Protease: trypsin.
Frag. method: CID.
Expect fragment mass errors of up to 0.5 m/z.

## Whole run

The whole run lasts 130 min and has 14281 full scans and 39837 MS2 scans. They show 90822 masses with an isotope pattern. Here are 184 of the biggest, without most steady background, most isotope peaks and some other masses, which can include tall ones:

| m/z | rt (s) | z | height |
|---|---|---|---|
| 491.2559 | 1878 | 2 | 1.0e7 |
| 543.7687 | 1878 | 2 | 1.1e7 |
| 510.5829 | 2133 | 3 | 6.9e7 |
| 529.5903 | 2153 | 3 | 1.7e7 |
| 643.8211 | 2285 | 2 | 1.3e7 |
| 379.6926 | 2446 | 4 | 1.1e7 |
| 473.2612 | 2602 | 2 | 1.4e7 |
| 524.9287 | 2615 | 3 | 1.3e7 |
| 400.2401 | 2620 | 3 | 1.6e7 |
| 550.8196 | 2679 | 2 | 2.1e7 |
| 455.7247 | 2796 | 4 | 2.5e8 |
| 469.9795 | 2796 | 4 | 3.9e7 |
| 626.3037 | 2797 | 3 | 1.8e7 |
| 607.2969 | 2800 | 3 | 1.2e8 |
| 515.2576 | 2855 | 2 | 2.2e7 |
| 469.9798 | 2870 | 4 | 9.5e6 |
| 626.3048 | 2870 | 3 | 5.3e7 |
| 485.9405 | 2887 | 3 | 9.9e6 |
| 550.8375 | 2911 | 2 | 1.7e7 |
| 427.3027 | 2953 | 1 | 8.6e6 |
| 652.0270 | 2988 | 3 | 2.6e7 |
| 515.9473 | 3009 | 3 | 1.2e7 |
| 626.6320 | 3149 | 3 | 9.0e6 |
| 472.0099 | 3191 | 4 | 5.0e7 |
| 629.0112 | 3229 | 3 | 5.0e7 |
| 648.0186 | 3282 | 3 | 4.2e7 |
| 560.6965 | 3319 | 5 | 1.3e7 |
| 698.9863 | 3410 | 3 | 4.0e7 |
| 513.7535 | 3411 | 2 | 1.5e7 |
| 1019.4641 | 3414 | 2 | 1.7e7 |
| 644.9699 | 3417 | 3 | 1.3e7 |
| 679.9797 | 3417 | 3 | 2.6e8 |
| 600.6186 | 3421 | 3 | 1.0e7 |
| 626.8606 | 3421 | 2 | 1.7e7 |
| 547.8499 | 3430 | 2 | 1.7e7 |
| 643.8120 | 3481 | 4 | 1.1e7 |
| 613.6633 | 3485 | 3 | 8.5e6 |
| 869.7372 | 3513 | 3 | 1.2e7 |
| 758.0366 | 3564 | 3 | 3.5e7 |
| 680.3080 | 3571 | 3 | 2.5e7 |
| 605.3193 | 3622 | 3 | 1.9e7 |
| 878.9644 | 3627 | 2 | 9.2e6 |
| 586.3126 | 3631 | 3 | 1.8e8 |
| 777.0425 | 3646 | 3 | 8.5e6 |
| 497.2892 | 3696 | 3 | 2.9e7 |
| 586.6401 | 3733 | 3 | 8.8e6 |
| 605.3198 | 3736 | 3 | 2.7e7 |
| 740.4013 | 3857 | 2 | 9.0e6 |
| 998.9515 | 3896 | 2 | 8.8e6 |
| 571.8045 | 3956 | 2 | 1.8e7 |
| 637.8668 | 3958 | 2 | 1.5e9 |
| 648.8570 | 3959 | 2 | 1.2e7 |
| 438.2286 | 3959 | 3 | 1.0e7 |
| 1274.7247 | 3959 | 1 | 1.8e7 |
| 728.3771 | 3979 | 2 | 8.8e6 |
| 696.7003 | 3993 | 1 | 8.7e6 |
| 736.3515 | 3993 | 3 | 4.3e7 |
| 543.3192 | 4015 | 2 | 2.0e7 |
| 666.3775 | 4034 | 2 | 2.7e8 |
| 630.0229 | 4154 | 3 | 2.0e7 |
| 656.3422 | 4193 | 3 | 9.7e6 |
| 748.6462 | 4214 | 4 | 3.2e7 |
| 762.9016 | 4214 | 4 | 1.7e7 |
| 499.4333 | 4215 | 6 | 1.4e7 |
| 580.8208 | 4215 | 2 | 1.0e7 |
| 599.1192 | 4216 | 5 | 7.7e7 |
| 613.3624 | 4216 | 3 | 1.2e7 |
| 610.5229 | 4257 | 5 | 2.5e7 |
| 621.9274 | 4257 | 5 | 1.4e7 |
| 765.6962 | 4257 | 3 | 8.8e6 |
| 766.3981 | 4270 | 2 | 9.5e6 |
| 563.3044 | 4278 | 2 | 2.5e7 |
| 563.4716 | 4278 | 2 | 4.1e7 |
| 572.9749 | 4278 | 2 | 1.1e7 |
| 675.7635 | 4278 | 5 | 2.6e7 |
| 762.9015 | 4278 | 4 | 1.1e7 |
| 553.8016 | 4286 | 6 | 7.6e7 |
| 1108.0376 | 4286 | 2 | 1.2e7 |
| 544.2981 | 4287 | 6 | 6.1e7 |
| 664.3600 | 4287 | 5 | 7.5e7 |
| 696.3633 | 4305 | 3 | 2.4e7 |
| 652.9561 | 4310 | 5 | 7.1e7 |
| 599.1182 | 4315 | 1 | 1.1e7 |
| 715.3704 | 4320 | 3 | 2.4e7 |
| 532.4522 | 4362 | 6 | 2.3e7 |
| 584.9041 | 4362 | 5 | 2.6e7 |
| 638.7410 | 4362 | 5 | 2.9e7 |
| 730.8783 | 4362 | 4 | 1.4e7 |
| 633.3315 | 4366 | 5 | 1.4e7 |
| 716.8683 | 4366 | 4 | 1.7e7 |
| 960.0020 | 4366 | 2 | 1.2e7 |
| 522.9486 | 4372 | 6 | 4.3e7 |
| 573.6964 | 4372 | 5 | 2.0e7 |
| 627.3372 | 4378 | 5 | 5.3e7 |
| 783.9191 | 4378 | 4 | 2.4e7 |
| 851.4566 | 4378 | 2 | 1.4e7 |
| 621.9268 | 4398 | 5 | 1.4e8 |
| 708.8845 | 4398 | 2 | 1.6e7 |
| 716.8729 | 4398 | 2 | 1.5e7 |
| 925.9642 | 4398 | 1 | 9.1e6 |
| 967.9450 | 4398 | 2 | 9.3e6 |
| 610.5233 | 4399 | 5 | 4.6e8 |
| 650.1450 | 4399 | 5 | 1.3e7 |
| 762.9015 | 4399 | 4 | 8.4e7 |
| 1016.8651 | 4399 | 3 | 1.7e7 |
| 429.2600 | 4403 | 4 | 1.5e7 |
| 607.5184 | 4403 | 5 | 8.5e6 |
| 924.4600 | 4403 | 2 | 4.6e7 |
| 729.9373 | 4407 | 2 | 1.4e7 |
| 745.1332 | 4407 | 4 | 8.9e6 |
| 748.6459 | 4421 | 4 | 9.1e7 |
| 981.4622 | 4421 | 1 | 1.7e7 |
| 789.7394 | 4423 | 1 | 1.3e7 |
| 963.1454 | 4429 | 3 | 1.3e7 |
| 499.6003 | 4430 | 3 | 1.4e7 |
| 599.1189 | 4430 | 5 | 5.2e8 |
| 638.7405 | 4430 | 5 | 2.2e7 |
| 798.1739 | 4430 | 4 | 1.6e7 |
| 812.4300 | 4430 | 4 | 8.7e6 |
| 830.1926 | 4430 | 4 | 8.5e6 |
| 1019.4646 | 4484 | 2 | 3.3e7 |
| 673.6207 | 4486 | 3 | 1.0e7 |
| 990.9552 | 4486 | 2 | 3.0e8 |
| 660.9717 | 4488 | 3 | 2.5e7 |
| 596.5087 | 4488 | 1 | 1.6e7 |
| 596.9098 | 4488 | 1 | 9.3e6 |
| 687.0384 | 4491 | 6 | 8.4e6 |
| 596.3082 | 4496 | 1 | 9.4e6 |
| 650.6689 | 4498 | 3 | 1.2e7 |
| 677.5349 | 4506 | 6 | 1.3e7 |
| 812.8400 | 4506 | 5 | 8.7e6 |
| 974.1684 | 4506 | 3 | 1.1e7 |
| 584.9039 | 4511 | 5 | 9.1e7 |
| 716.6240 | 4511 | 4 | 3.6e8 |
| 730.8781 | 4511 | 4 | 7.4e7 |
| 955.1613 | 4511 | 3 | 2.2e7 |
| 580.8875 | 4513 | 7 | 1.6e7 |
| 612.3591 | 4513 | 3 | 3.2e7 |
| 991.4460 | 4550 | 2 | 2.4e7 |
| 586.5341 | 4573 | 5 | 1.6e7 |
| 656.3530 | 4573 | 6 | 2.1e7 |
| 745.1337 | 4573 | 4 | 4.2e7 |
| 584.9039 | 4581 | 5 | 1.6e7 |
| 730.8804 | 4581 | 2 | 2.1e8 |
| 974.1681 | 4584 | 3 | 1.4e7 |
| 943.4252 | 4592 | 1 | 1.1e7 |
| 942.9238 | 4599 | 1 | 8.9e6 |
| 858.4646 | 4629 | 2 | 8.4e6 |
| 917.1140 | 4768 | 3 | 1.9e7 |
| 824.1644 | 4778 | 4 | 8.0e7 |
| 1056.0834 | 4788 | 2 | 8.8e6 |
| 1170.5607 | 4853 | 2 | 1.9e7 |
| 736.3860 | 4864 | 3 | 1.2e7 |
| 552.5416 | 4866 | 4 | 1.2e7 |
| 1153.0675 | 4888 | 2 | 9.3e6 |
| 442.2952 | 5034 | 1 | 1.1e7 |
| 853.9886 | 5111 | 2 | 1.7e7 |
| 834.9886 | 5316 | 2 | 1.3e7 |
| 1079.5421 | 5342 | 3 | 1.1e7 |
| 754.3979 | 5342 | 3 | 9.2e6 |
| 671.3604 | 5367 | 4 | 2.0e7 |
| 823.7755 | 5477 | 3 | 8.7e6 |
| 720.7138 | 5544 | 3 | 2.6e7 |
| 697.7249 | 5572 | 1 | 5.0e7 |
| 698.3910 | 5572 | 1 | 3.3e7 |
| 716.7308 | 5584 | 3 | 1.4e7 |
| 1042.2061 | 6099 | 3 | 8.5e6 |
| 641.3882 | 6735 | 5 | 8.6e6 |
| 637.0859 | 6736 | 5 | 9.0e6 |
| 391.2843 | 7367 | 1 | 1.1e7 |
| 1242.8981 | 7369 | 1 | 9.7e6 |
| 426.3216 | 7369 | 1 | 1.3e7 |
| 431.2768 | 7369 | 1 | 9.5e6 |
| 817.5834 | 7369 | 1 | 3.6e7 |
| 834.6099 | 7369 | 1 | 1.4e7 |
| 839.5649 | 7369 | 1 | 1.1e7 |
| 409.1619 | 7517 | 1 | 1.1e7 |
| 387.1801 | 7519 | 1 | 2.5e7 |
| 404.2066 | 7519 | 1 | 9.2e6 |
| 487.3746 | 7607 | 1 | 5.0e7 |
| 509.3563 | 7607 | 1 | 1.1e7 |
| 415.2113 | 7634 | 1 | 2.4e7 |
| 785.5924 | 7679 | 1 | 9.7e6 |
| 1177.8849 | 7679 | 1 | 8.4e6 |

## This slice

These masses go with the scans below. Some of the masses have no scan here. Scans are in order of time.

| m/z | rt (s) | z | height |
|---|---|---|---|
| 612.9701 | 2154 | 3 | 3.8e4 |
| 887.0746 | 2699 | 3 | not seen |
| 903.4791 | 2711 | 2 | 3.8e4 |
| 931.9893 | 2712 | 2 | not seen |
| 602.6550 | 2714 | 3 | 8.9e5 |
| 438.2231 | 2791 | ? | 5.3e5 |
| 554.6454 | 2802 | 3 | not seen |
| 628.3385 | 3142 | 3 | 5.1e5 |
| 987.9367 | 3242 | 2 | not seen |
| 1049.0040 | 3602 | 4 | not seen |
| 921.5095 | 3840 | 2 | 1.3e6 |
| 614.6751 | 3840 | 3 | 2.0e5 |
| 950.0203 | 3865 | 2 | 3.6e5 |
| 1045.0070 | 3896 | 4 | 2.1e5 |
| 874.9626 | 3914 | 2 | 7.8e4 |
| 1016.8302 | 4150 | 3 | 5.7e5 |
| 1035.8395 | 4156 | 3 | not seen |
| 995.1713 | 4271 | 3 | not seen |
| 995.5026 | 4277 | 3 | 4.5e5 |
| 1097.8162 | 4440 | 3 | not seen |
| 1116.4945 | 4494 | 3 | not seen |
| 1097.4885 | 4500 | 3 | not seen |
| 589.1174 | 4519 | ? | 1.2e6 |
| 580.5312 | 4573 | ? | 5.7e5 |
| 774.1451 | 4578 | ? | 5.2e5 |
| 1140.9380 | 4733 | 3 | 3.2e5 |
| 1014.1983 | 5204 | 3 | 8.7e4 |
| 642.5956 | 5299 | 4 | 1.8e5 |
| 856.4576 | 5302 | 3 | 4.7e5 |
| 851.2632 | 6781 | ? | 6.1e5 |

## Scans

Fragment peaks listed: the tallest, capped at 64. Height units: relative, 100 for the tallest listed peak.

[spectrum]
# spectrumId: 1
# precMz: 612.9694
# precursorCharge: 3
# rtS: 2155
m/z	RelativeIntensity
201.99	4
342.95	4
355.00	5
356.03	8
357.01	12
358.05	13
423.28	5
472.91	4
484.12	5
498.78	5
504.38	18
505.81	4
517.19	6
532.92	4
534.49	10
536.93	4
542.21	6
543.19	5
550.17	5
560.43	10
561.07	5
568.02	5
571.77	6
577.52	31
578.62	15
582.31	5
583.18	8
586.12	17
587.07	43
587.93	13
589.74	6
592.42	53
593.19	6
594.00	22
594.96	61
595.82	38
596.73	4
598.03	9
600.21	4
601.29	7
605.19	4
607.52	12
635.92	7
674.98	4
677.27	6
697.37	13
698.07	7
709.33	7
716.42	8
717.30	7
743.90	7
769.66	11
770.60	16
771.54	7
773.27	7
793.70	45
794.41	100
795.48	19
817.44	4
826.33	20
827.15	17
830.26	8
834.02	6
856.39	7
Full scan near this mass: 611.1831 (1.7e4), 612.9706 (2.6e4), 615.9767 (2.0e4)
Marked peaks: 826.33 = y14²⁺ | 504.38 = y8²⁺ | 697.37 = b6-H2O | 358.05 = b6²⁺ | 769.66 = y13²⁺ | 716.42 = y6 | 830.26 = b7 | 601.29 = y5 | 582.31 = b5-H2O | 600.21 = b5
Top candidate: [Carbamidomethyl]-KLADDDDYKDVQNLK
Reliability: 45%
Other contenders: K[Carbamidomethyl]LADDDDYKDVQNLK, probability 5%

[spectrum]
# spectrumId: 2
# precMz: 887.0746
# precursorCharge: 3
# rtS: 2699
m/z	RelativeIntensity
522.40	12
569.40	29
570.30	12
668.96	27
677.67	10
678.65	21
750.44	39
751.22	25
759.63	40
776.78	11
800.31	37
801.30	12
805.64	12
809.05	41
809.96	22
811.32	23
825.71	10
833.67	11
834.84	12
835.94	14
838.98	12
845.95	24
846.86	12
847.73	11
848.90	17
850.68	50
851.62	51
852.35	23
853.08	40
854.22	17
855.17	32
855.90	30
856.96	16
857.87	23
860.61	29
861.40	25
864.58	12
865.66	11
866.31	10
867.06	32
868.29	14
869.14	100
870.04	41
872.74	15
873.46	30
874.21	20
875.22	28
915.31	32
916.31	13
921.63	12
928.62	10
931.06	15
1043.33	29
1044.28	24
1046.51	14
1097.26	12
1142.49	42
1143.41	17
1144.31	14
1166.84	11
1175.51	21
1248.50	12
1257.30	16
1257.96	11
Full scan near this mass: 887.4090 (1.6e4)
Marked peaks: 1142.49 = y10 | 809.05 = b15²⁺ | 759.63 = b14²⁺ | 750.44 = b14-H2O²⁺ | 800.31 = y7 | 915.31 = y8 | 1043.33 = y9 | 668.96 = b13-H2O²⁺ | 1044.28 = y9 iso1 | 1175.51 = b22²⁺ | 1143.41 = y10 iso1 | 1257.30 = b23²⁺ or y23-H2O²⁺ | 916.31 = y8 iso1 | 801.30 = y7 iso1
Top candidate: [Carbamidomethyl]-ARVANPSGNLTDTYVQDC[Carbamidomethyl]GDGTYK
Reliability: 30%

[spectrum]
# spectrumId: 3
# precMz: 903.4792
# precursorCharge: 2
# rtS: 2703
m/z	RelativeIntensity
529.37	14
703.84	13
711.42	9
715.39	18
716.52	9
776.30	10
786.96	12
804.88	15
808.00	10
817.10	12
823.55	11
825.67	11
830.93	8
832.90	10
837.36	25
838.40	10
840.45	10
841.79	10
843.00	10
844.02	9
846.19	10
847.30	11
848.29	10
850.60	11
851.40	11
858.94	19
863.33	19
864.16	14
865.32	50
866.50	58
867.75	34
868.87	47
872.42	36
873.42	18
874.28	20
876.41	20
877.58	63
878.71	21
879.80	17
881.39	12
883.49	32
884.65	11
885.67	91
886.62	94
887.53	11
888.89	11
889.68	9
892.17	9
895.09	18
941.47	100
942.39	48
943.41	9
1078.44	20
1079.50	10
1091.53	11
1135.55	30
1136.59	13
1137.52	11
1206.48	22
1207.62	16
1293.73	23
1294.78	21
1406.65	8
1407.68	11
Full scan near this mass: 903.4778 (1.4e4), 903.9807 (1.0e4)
Marked peaks: 941.47 = y8 | 865.32 = b9 | 942.39 = y8 iso1 | 1135.55 = y10 | 1293.73 = y12 | 1206.48 = y11 | 1294.78 = y12 iso1 | 1078.44 = y9 | 715.39 = y6 | 1207.62 = y11 iso1 | 529.37 = y4 | 1136.59 = y10 iso1 | 1091.53 = b11 | 1079.50 = y9 iso1 | 711.42 = b8-NH3 | 716.52 = y6 iso1 | 1406.65 = y13
Top candidate: AQSLLSAGHPEGEQIIR
Reliability: 99%

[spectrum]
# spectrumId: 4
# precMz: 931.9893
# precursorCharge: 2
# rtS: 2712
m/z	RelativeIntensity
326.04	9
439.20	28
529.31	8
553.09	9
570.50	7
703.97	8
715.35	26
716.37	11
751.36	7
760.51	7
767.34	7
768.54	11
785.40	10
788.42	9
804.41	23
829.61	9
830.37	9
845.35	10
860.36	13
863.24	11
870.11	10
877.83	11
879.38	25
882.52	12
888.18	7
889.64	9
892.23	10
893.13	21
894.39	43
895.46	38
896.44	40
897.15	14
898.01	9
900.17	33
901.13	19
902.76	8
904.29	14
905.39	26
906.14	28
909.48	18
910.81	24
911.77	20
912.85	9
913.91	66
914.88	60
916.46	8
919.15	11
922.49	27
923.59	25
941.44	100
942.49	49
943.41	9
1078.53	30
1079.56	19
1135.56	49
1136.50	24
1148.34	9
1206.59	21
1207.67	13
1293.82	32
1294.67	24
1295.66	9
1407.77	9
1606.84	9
Marked peaks: 941.44 = y8 | 942.49 = y8 iso1 | 1135.56 = y10 | 1293.82 = y12 | 1078.53 = y9 | 439.20 = b4-H2O | 922.49 = b9 | 715.35 = y6 | 905.39 = b9-NH3 | 1136.50 = y10 iso1 | 1294.67 = y12 iso1 | 1206.59 = y11 | 1079.56 = y9 iso1 | 1207.67 = y11 iso1 | 716.37 = y6 iso1 | 785.40 = b8 | 326.04 = b3-H2O | 788.42 = b15²⁺ | 1606.84 = y15 | 703.97 = y13²⁺ | 529.31 = y4 | 570.50 = b5 | 760.51 = y14²⁺ | 751.36 = y14-H2O²⁺ | 767.34 = b8-H2O
Top candidate: [Carbamidomethyl]-AQSLLSAGHPEGEQIIR
Reliability: 30%

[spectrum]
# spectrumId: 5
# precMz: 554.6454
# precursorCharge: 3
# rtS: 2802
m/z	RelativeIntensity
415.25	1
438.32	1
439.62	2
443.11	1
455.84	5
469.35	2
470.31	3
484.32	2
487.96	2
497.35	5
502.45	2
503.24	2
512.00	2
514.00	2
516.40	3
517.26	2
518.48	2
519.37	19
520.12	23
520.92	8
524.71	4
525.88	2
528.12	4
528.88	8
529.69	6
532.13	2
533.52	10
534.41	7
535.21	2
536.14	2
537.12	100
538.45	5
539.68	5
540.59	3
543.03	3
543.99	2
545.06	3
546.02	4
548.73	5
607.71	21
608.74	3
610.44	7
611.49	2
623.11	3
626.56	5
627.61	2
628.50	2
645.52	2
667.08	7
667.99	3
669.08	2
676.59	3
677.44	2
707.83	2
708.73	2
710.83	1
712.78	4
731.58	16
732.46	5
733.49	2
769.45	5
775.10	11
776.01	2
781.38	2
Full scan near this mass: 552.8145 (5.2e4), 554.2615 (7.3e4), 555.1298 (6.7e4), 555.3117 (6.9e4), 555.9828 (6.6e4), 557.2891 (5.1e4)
Marked peaks: 731.58 = y13²⁺ | 775.10 = y14²⁺
Top candidate: ISEILLDH[Carbamidomethyl]GAPIQAK
Reliability: 35%

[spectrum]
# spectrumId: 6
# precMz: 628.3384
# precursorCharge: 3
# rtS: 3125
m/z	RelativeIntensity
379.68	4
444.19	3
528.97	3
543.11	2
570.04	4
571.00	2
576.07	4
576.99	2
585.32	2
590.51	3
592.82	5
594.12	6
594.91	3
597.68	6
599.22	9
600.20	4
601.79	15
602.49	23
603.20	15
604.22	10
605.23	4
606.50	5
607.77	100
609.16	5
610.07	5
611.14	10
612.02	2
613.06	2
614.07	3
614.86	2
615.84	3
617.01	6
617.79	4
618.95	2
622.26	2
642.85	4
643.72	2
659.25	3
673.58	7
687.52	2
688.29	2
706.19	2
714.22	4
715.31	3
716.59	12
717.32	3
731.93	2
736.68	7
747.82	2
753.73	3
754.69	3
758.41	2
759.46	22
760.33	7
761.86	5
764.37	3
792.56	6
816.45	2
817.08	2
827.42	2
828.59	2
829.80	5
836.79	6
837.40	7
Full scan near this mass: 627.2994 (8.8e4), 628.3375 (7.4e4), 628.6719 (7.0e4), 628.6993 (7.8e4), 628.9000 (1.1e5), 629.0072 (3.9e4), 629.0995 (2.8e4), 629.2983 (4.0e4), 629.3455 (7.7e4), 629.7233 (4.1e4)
Marked peaks: nothing assigned
Top candidate: unidentified

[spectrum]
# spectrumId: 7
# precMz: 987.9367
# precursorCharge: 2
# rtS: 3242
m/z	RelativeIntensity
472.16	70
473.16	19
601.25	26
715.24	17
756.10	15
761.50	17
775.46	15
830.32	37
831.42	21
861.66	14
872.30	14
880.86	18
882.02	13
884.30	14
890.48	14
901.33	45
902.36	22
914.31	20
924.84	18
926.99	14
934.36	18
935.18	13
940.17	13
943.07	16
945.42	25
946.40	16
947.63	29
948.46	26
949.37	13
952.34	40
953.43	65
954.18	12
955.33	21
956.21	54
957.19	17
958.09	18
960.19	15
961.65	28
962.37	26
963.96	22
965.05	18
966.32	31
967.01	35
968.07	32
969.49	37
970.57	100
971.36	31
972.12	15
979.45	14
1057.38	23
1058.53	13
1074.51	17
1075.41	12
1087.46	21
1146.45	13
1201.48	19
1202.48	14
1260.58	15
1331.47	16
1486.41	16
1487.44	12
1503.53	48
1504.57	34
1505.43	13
Marked peaks: 472.16 = y4 | 1503.53 = b13 | 901.33 = y8 | 830.32 = y7 | 1504.57 = b13 iso1 | 601.25 = y5 | 1057.38 = b9-NH3 | 902.36 = y8 iso1 | 831.42 = y7 iso1 | 1087.46 = y9 | 1201.48 = y10 | 473.16 = y4 iso1 | 880.86 = y15²⁺ | 715.24 = y6 | 1074.51 = b9 | 1260.58 = b11 | 884.30 = y8-NH3 | 1202.48 = y10 iso1 | 1058.53 = b9-NH3 iso1 | 1075.41 = b9 iso1
Top candidate: TLTEEAENWADNEPNNK
Reliability: 99%

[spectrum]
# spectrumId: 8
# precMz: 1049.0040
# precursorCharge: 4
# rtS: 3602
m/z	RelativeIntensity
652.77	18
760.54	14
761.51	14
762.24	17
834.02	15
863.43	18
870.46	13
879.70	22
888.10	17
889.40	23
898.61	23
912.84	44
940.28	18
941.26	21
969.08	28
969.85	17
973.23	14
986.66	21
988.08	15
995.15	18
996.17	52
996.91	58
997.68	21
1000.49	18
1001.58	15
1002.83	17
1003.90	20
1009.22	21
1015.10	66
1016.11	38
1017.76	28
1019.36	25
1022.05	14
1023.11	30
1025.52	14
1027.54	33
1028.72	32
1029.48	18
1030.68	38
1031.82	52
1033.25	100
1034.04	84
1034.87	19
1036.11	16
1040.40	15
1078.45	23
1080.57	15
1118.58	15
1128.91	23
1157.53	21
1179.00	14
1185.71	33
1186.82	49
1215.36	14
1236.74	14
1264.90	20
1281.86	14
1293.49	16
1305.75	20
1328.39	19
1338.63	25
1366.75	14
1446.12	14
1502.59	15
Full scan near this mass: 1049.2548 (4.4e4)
Marked peaks: 912.84 = b17²⁺ | 1185.71 = y20²⁺ | 969.08 = b18²⁺ | 652.77 = b12²⁺ | 1118.58 = b10 | 1502.59 = b14-H2O or y26²⁺
Top candidate: [Carbamidomethyl]-RPPDAGGC[Carbamidomethyl]LHADTDM[Oxidation]GVLC[Carbamidomethyl]PTGC[Carbamidomethyl]TLQQTLLNQERPIK
Reliability: 20%
Other contenders: RPPDAGGC[Carbamidomethyl]LH[Carbamidomethyl]ADTDM[Oxidation]GVLC[Carbamidomethyl]PTGC[Carbamidomethyl]TLQQTLLNQERPIK, probability 10%

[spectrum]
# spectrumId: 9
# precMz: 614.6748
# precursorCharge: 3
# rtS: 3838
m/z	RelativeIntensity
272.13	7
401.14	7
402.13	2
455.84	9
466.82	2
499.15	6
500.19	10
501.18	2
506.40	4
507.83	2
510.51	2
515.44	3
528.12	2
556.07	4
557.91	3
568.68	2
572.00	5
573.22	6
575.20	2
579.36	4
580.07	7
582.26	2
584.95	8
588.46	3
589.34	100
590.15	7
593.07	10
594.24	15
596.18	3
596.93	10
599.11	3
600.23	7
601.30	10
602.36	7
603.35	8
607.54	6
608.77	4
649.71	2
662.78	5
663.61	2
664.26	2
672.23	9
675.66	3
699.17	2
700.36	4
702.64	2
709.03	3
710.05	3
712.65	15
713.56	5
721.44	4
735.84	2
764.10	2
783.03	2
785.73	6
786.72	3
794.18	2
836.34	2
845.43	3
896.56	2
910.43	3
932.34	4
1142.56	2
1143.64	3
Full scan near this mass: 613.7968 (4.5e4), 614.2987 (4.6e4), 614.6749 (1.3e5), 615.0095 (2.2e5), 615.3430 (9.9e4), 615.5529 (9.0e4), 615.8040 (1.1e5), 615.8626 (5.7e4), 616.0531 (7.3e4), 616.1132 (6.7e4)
Marked peaks: 712.65 = b14-H2O²⁺ | 601.30 = y5 | 500.19 = y4 | 672.23 = b13²⁺ | 455.84 = y8²⁺ | 401.14 = y3 | 272.13 = y2 | 499.15 = y9²⁺ | 662.78 = b13-H2O²⁺ | 579.36 = b6-H2O | 932.34 = b9 | 700.36 = y6 | 721.44 = b14²⁺ | 845.43 = b8 | 910.43 = y8 | 1142.56 = b11 | 501.18 = y4 iso1 | 402.13 = y3 iso1
Top candidate: LLGNQATFSPIVTVEPR
Reliability: 99%

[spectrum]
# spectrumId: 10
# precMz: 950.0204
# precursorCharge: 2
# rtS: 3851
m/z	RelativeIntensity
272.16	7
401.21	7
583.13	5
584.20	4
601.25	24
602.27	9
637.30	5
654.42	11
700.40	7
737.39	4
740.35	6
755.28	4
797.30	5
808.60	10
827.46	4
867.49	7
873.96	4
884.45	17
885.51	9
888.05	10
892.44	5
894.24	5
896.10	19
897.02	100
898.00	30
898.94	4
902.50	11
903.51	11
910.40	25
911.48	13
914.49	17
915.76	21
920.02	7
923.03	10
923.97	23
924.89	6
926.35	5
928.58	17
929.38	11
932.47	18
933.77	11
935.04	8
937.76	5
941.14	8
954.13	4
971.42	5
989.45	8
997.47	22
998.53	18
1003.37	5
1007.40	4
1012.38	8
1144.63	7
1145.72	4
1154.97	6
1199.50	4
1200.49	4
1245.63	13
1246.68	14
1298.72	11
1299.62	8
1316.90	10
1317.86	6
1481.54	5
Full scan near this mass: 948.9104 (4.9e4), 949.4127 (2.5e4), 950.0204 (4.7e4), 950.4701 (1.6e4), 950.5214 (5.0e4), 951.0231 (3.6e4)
Relative to scan 9, this peptide measures about 57.02 Da heavier. Recurring here: scan 9's y2, y3, y5, y6 and y8. Shifted by that mass: scan 9's b8 to 902.50, b9 to 989.45, b11 to 1199.50.
Marked peaks: 910.40 = y8 | 601.25 = y5 | 997.47 = y9 | 884.45 = b8-H2O | 911.48 = y8 iso1 | 1245.63 = y11 | 902.50 = b8 | 654.42 = b6 | 1298.72 = b12 | 1316.90 = y12 | 808.60 = y15²⁺ | 602.27 = y5 iso1 | 941.14 = precursor-H2O²⁺ | 989.45 = b9 | 1144.63 = y10 | 700.40 = y6 | 401.21 = y3 | 272.16 = y2 | 1317.86 = y12 iso1 | 892.44 = y8-H2O | 971.42 = b9-H2O | 637.30 = b6-NH3 | 755.28 = b7 | 737.39 = b7-H2O | 1145.72 = y10 iso1 | 1199.50 = b11
Top candidate: [Carbamidomethyl]-LLGNQATFSPIVTVEPR
Reliability: 65%

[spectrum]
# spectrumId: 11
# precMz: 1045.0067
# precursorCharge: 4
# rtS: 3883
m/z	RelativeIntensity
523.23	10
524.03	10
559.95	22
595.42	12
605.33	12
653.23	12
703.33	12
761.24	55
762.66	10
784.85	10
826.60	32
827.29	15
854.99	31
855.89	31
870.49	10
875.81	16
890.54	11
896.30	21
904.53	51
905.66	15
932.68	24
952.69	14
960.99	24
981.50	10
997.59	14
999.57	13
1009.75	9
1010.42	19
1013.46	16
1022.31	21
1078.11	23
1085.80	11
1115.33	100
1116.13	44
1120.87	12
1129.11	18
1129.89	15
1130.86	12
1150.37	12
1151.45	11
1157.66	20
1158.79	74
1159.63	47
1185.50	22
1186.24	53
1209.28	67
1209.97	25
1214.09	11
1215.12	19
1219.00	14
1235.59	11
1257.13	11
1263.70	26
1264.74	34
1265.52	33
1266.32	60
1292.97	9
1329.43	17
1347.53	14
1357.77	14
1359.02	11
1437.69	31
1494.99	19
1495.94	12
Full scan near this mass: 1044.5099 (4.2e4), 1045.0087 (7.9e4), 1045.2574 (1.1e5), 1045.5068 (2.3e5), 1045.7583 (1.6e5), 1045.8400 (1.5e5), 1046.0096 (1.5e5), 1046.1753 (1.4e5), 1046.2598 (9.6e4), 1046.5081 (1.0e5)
Marked peaks: nothing assigned
Top candidate: no confident match

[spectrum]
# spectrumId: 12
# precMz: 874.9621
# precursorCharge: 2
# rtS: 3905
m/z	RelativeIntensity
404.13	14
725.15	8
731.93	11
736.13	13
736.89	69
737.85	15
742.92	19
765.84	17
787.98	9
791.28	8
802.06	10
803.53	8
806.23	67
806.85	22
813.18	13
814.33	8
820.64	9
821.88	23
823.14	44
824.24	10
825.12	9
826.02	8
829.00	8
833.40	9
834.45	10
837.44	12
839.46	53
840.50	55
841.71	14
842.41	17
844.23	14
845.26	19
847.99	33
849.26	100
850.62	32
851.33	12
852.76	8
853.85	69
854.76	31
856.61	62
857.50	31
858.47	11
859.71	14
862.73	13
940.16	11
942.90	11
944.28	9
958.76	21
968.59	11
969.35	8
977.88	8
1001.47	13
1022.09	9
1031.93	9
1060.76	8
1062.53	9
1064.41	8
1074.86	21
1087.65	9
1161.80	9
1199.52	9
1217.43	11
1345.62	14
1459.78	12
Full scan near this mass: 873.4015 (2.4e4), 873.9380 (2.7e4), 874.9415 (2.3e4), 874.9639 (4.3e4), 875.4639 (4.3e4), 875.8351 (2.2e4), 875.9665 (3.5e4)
Marked peaks: nothing assigned
Top candidate: none found

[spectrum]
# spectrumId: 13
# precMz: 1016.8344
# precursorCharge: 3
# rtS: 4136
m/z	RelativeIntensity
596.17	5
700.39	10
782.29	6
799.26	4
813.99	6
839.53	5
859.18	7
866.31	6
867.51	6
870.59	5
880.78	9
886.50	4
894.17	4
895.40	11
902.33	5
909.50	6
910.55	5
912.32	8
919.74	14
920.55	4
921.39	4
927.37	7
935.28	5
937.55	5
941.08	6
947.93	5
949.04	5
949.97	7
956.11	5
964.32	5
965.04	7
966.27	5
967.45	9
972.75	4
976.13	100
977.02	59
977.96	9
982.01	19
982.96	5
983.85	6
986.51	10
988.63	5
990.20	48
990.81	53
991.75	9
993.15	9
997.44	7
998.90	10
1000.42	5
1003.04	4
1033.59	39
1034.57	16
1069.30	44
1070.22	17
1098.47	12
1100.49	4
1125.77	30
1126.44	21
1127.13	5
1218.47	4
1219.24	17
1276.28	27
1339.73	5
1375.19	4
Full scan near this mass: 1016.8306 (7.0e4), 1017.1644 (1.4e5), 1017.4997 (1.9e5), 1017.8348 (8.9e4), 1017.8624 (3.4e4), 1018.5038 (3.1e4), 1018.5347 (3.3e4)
Marked peaks: 976.13 = y19²⁺ | 1069.30 = y21²⁺ | 1033.59 = y20²⁺ | 1125.77 = y22²⁺ | 1098.47 = b10 | 895.40 = b8-NH3 | 700.39 = y13²⁺ | 967.45 = y19-NH3²⁺ or y19-H2O²⁺ | 912.32 = b8 | 870.59 = y17²⁺ | 1339.73 = y25²⁺ | 799.26 = b7 | 1375.19 = y26²⁺
Top candidate: IDAAQNWLADPNGGPEGEEQIRGALAEAR
Reliability: 90%

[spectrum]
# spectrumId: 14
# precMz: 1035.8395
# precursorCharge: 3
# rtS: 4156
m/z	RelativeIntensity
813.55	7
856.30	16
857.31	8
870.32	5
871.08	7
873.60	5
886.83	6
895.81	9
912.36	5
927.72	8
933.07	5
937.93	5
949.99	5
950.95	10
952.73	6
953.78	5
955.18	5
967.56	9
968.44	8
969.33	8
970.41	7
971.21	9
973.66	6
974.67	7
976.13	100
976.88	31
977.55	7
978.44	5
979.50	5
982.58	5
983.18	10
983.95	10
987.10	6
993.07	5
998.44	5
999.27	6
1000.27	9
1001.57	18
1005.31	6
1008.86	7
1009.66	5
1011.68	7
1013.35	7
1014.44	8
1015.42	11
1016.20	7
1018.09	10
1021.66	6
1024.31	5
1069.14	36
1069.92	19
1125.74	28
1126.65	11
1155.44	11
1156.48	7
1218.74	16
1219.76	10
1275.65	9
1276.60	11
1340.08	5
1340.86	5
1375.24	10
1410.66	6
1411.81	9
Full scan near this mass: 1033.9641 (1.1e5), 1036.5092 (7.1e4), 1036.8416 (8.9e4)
Marked peaks: 976.13 = y19²⁺ | 1069.14 = y21²⁺ | 1125.74 = y22²⁺ | 856.30 = b7 | 1218.74 = y23²⁺ | 1155.44 = b10 | 1375.24 = y26²⁺ | 1275.65 = y24²⁺ | 969.33 = b8 | 927.72 = y18²⁺ | 857.31 = b7 iso1 | 1156.48 = b10 iso1 | 813.55 = y15²⁺ | 1410.66 = y27²⁺ | 870.32 = y17²⁺
Top candidate: [Carbamidomethyl]-IDAAQNWLADPNGGPEGEEQIRGALAEAR
Reliability: 35%

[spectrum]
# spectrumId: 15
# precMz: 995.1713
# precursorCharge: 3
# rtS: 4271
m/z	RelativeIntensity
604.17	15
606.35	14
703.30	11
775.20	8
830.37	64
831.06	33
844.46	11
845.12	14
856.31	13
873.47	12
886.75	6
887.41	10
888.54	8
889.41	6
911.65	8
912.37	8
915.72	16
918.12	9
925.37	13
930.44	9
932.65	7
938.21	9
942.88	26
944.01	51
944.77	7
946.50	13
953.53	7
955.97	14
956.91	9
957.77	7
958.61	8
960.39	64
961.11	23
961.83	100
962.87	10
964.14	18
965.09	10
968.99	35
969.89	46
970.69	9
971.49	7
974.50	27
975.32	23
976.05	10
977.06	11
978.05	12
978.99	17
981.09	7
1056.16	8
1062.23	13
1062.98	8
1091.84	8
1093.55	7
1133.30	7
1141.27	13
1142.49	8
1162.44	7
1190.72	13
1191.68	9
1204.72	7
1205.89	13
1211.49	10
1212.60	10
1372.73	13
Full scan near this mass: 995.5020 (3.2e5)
Marked peaks: 830.37 = b15²⁺ | 968.99 = y19²⁺ | 604.17 = y7 | 606.35 = y13²⁺ | 1141.27 = b21²⁺ | 925.37 = y18²⁺ | 1190.72 = b22²⁺ | 873.47 = y10 | 703.30 = y8 | 844.46 = b8-H2O | 887.41 = b16²⁺ | 1211.49 = y13 | 1056.16 = b19²⁺ | 1091.84 = b20²⁺
Top candidate: LQDAFSSIGQSC[Carbamidomethyl]HLDLPQIAVVGGQSAGK
Reliability: 90%

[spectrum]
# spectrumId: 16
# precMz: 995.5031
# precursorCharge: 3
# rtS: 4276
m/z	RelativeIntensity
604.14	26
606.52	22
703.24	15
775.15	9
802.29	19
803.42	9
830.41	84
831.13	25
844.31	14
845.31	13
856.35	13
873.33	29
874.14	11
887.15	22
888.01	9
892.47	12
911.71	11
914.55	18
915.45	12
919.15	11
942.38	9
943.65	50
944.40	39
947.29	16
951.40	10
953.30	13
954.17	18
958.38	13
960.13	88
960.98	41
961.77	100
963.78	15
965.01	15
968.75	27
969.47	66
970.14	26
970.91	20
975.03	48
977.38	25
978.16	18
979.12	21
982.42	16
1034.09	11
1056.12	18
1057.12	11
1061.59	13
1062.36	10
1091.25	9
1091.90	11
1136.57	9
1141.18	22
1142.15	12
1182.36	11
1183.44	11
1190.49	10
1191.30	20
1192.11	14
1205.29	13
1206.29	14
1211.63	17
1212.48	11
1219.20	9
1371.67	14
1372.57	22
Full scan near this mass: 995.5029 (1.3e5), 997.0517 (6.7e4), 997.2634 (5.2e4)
Marked peaks: 830.41 = b15²⁺ | 969.47 = y19²⁺ or y11-NH3 | 873.33 = y10 | 604.14 = y7 | 887.15 = b16²⁺ | 1141.18 = b21²⁺ | 802.29 = y9 | 1056.12 = b19²⁺ | 1211.63 = y13 | 703.24 = y8 | 844.31 = b8-H2O | 1371.67 = y27²⁺ | 1205.29 = y24²⁺ | 1061.59 = y21²⁺ | 856.35 = y10-NH3 | 874.14 = y10 iso1 | 1212.48 = y13 iso1 | 1190.49 = b22²⁺ | 1219.20 = b23²⁺ | 803.42 = y9 iso1
Top candidate: LQDAFSSIGQSC[Carbamidomethyl]HLDLPQIAVVGGQSAGK isolated at M+1
Reliability: 90%

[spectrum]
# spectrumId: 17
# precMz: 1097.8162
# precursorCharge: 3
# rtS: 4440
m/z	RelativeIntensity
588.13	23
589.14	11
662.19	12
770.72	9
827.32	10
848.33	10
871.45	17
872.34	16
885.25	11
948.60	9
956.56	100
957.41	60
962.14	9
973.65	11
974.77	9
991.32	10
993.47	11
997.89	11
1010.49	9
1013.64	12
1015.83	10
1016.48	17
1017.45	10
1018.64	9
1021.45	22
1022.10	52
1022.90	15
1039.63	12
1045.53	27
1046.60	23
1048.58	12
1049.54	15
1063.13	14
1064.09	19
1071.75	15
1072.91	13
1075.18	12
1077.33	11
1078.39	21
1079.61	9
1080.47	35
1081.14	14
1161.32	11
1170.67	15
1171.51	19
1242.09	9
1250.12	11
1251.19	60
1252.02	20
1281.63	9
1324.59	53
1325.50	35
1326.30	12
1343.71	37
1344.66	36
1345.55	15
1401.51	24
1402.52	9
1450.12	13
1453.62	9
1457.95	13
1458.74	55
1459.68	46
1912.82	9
Marked peaks: 1251.19 = y21²⁺ | 1324.59 = y11 | 1343.71 = y22²⁺ | 1080.47 = b9 | 1325.50 = y11 iso1 | 1401.51 = y23²⁺ | 1171.51 = y20²⁺ | 1049.54 = y18²⁺ | 1457.95 = y24²⁺ | 885.25 = y15²⁺ | 991.32 = y8 | 827.32 = y14²⁺ | 1453.62 = y12
Top candidate: ASAFNNWC[Carbamidomethyl]ENAEEDLSEPVHC[Carbamidomethyl]VSLN[Deamidated]EIR
Reliability: 85%

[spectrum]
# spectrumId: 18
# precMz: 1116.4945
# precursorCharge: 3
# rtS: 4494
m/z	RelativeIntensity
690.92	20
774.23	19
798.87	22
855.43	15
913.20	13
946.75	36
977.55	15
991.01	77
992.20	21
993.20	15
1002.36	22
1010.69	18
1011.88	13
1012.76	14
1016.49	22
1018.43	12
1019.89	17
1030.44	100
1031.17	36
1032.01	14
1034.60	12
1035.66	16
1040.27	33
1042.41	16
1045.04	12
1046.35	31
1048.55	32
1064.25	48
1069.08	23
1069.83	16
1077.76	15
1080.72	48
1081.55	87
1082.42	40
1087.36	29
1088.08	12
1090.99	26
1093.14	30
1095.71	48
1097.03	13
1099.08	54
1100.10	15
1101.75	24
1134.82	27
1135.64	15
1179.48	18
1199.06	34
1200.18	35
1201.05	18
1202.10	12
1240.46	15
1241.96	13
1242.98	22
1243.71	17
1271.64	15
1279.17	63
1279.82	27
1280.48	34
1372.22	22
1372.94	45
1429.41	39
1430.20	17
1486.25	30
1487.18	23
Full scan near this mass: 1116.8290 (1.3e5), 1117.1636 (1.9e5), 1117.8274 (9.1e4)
Marked peaks: 1279.17 = y21²⁺ | 1064.25 = y26³⁺ | 1429.41 = y23²⁺ | 1199.06 = y20²⁺ | 1040.27 = y25³⁺ | 1093.14 = y27³⁺ | 1486.25 = y24²⁺ | 1134.82 = y19²⁺ | 1372.22 = y22²⁺ | 690.92 = y11²⁺ | 774.23 = b7-NH3 | 1179.48 = b20²⁺ | 1042.41 = y17²⁺ | 977.55 = y16²⁺ | 855.43 = y14²⁺ | 1077.76 = y18²⁺ | 913.20 = y15²⁺
Top candidate: ASAFNNWC[Carbamidomethyl]ENAEEDLSEPVH[Carbamidomethyl]C[Carbamidomethyl]VSLNEIR
Reliability: 40%
Other contenders: ASAFNNWC[Carbamidomethyl]ENAEEDLSEPVHC[Carbamidomethyl]VSLNE[Carbamidomethyl]IR, probability 25%

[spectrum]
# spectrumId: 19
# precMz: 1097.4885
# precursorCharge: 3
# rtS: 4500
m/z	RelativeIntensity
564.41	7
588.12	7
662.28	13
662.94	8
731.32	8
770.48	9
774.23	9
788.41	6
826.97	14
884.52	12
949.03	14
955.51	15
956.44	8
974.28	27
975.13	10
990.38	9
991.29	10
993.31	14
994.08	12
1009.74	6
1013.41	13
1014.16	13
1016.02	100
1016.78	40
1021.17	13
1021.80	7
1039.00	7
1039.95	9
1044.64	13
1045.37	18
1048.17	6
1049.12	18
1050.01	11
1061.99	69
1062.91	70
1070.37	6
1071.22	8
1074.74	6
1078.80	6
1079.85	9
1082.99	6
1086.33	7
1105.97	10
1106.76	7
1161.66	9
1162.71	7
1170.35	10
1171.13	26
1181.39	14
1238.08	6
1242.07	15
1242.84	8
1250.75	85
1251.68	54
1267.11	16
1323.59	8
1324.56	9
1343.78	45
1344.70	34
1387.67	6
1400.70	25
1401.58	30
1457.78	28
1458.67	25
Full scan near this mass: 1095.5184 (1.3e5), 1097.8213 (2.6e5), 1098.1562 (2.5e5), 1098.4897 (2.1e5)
Compared with scan 17, the neutral mass is about 0.98 Da lighter. Shared peaks include that scan's y14²⁺, y18²⁺, y21²⁺, y22²⁺ and y24²⁺.
Marked peaks: 1250.75 = y21²⁺ | 1343.78 = y22²⁺ | 1457.78 = y24²⁺ | 1400.70 = y23²⁺ | 1049.12 = y18²⁺ | 826.97 = y14²⁺ | 949.03 = y16²⁺ | 1013.41 = y17²⁺ | 884.52 = y15²⁺ | 1105.97 = y19²⁺ | 774.23 = b7-NH3 | 770.48 = y13²⁺ | 990.38 = y8 | 1161.66 = y20-H2O²⁺ | 731.32 = y6 | 1323.59 = y11 | 588.12 = b6-NH3 | 564.41 = y9²⁺
Top candidate: ASAFNNWC[Carbamidomethyl]ENAEEDLSEPVHC[Carbamidomethyl]VSLNEIR
Reliability: 99%

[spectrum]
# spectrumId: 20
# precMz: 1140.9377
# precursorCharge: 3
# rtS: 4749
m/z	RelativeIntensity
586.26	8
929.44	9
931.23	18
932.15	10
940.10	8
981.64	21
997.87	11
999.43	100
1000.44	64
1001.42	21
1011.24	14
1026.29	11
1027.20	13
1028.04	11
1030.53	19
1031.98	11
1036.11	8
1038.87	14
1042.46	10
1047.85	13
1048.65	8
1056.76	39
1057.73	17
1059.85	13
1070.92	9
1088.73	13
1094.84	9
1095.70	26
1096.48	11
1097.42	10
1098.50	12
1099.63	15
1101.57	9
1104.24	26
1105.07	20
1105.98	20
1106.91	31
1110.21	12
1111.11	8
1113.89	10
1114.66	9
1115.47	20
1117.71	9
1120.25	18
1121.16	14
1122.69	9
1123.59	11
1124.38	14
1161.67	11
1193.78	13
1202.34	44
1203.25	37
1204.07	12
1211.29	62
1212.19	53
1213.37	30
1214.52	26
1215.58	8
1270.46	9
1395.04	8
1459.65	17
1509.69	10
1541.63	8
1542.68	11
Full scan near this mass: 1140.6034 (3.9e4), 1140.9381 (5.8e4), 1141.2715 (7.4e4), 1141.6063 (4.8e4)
Marked peaks: 999.43 = y8 | 1000.44 = y8 iso1 | 1211.29 = b23²⁺ | 1202.34 = b23-H2O²⁺ | 1104.24 = b21²⁺ | 981.64 = y17²⁺ | 931.23 = b18-H2O²⁺ | 1459.65 = b27²⁺ | 1047.85 = b20²⁺ | 1098.50 = y9 | 1161.67 = b22²⁺ | 1101.57 = b11-NH3 | 1541.63 = y13 | 940.10 = b18²⁺
Top candidate: ANIGPHLTQVSVIQYGSINTIDVPWNVVQEK isolated at M+1
Reliability: 80%

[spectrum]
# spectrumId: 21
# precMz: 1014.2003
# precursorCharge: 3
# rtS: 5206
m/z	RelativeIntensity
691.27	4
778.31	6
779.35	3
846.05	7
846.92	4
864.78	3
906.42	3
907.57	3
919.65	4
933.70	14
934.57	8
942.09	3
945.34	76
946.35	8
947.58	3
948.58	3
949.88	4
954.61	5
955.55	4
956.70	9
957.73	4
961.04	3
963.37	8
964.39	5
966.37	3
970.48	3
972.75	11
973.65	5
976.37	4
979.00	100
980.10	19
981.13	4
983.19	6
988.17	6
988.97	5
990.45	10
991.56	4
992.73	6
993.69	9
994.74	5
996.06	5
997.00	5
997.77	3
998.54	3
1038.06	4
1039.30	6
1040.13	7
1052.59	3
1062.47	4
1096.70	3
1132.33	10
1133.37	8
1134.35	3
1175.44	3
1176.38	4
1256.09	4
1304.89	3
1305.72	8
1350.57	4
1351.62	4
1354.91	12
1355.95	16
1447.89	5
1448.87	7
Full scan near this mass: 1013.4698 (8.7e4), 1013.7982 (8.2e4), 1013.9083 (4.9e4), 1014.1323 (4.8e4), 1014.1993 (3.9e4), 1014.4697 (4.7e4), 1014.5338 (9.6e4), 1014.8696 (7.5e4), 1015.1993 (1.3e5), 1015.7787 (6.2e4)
Marked peaks: 945.34 = b18-H2O²⁺ or y8-H2O | 1354.91 = b26²⁺ | 990.45 = b19²⁺ or y27³⁺ | 1132.33 = b22²⁺ | 963.37 = y8 | 778.31 = y6 | 964.39 = y8 iso1 | 1350.57 = b13 | 691.27 = y5 | 1062.47 = y9 | 779.35 = y6 iso1
Top candidate: AVKEGELQLDPAVPELFAAVNASC[Carbamidomethyl]VVWK
Reliability: 90%

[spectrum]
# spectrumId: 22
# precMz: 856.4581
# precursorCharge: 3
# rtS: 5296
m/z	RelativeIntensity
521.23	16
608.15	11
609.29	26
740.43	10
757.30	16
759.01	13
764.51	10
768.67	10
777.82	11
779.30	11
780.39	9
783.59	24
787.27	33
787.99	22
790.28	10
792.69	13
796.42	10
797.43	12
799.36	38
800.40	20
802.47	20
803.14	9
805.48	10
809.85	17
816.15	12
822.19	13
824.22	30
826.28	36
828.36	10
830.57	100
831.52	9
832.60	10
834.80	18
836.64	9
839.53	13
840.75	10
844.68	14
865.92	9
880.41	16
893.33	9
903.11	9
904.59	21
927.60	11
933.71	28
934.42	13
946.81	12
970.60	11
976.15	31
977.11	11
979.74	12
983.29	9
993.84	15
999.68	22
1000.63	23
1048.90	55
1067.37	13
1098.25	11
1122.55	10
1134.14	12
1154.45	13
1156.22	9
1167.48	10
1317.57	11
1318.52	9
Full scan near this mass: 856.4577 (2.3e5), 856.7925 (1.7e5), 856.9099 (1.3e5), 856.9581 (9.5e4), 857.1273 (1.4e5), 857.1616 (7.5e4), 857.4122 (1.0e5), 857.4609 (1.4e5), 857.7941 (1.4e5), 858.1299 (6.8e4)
Marked peaks: 1048.90 = y18²⁺ | 799.36 = y21³⁺ | 609.29 = y5 or b6 | 787.99 = b14²⁺ | 880.41 = y8 | 521.23 = b10²⁺ | 844.68 = b15²⁺ | 1317.57 = b12 | 779.30 = y7 | 1098.25 = y19²⁺ | 1122.55 = y10 | 1318.52 = b12 iso1
Top candidate: TAEAVHFATLLYKELTAVPYMAK
Reliability: 99%

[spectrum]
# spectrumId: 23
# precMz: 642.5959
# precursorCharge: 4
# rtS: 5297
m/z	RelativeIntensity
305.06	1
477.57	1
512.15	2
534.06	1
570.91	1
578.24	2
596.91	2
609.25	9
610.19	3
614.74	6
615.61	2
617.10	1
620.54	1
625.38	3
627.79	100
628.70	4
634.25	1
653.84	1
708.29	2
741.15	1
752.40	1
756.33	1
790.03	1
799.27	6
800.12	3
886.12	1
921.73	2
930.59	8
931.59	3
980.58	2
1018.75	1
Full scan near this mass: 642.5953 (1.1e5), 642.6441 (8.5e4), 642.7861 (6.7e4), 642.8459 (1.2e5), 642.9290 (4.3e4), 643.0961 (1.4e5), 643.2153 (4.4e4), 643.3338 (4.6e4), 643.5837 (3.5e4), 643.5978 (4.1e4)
Marked peaks: 609.25 = y5 or b6 | 930.59 = b17²⁺
Top candidate: TAEAVHFATLLYKELTAVPYMAK
Reliability: 90%

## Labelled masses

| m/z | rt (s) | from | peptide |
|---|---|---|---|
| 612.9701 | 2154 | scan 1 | [Carbamidomethyl]-KLADDDDYKDVQNLK (only a guess) |
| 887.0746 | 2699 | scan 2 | [Carbamidomethyl]-ARVANPSGNLTDTYVQDC[Carbamidomethyl]GDGTYK (only a guess) |
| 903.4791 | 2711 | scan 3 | AQSLLSAGHPEGEQIIR |
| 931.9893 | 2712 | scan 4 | [Carbamidomethyl]-AQSLLSAGHPEGEQIIR (only a guess) |
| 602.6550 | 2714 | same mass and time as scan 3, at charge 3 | AQSLLSAGHPEGEQIIR |
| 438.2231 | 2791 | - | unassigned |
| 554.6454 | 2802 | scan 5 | ISEILLDH[Carbamidomethyl]GAPIQAK (only a guess) |
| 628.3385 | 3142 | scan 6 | unassigned |
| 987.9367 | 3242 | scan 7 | TLTEEAENWADNEPNNK |
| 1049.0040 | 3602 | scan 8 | [Carbamidomethyl]-RPPDAGGC[Carbamidomethyl]LHADTDM[Oxidation]GVLC[Carbamidomethyl]PTGC[Carbamidomethyl]TLQQTLLNQERPIK (only a guess) |
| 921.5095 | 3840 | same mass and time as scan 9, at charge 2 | LLGNQATFSPIVTVEPR |
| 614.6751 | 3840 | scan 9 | LLGNQATFSPIVTVEPR |
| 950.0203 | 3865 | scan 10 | [Carbamidomethyl]-LLGNQATFSPIVTVEPR (uncertain) |
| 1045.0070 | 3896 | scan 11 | unassigned |
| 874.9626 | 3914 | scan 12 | unassigned |
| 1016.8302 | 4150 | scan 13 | IDAAQNWLADPNGGPEGEEQIRGALAEAR |
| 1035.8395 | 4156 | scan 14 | [Carbamidomethyl]-IDAAQNWLADPNGGPEGEEQIRGALAEAR (only a guess) |
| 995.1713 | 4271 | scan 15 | LQDAFSSIGQSC[Carbamidomethyl]HLDLPQIAVVGGQSAGK |
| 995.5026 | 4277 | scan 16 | LQDAFSSIGQSC[Carbamidomethyl]HLDLPQIAVVGGQSAGK isolated at M+1 |
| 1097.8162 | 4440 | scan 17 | ASAFNNWC[Carbamidomethyl]ENAEEDLSEPVHC[Carbamidomethyl]VSLN[Deamidated]EIR |
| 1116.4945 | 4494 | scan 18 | ASAFNNWC[Carbamidomethyl]ENAEEDLSEPVH[Carbamidomethyl]C[Carbamidomethyl]VSLNEIR (only a guess) |
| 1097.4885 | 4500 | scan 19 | ASAFNNWC[Carbamidomethyl]ENAEEDLSEPVHC[Carbamidomethyl]VSLNEIR |
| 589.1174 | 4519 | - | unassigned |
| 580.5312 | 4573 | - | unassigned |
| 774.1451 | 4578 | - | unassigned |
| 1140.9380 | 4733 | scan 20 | ANIGPHLTQVSVIQYGSINTIDVPWNVVQEK isolated at M+1 (uncertain) |
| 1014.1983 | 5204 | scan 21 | AVKEGELQLDPAVPELFAAVNASC[Carbamidomethyl]VVWK |
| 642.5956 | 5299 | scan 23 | TAEAVHFATLLYKELTAVPYMAK |
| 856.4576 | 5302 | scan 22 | TAEAVHFATLLYKELTAVPYMAK |
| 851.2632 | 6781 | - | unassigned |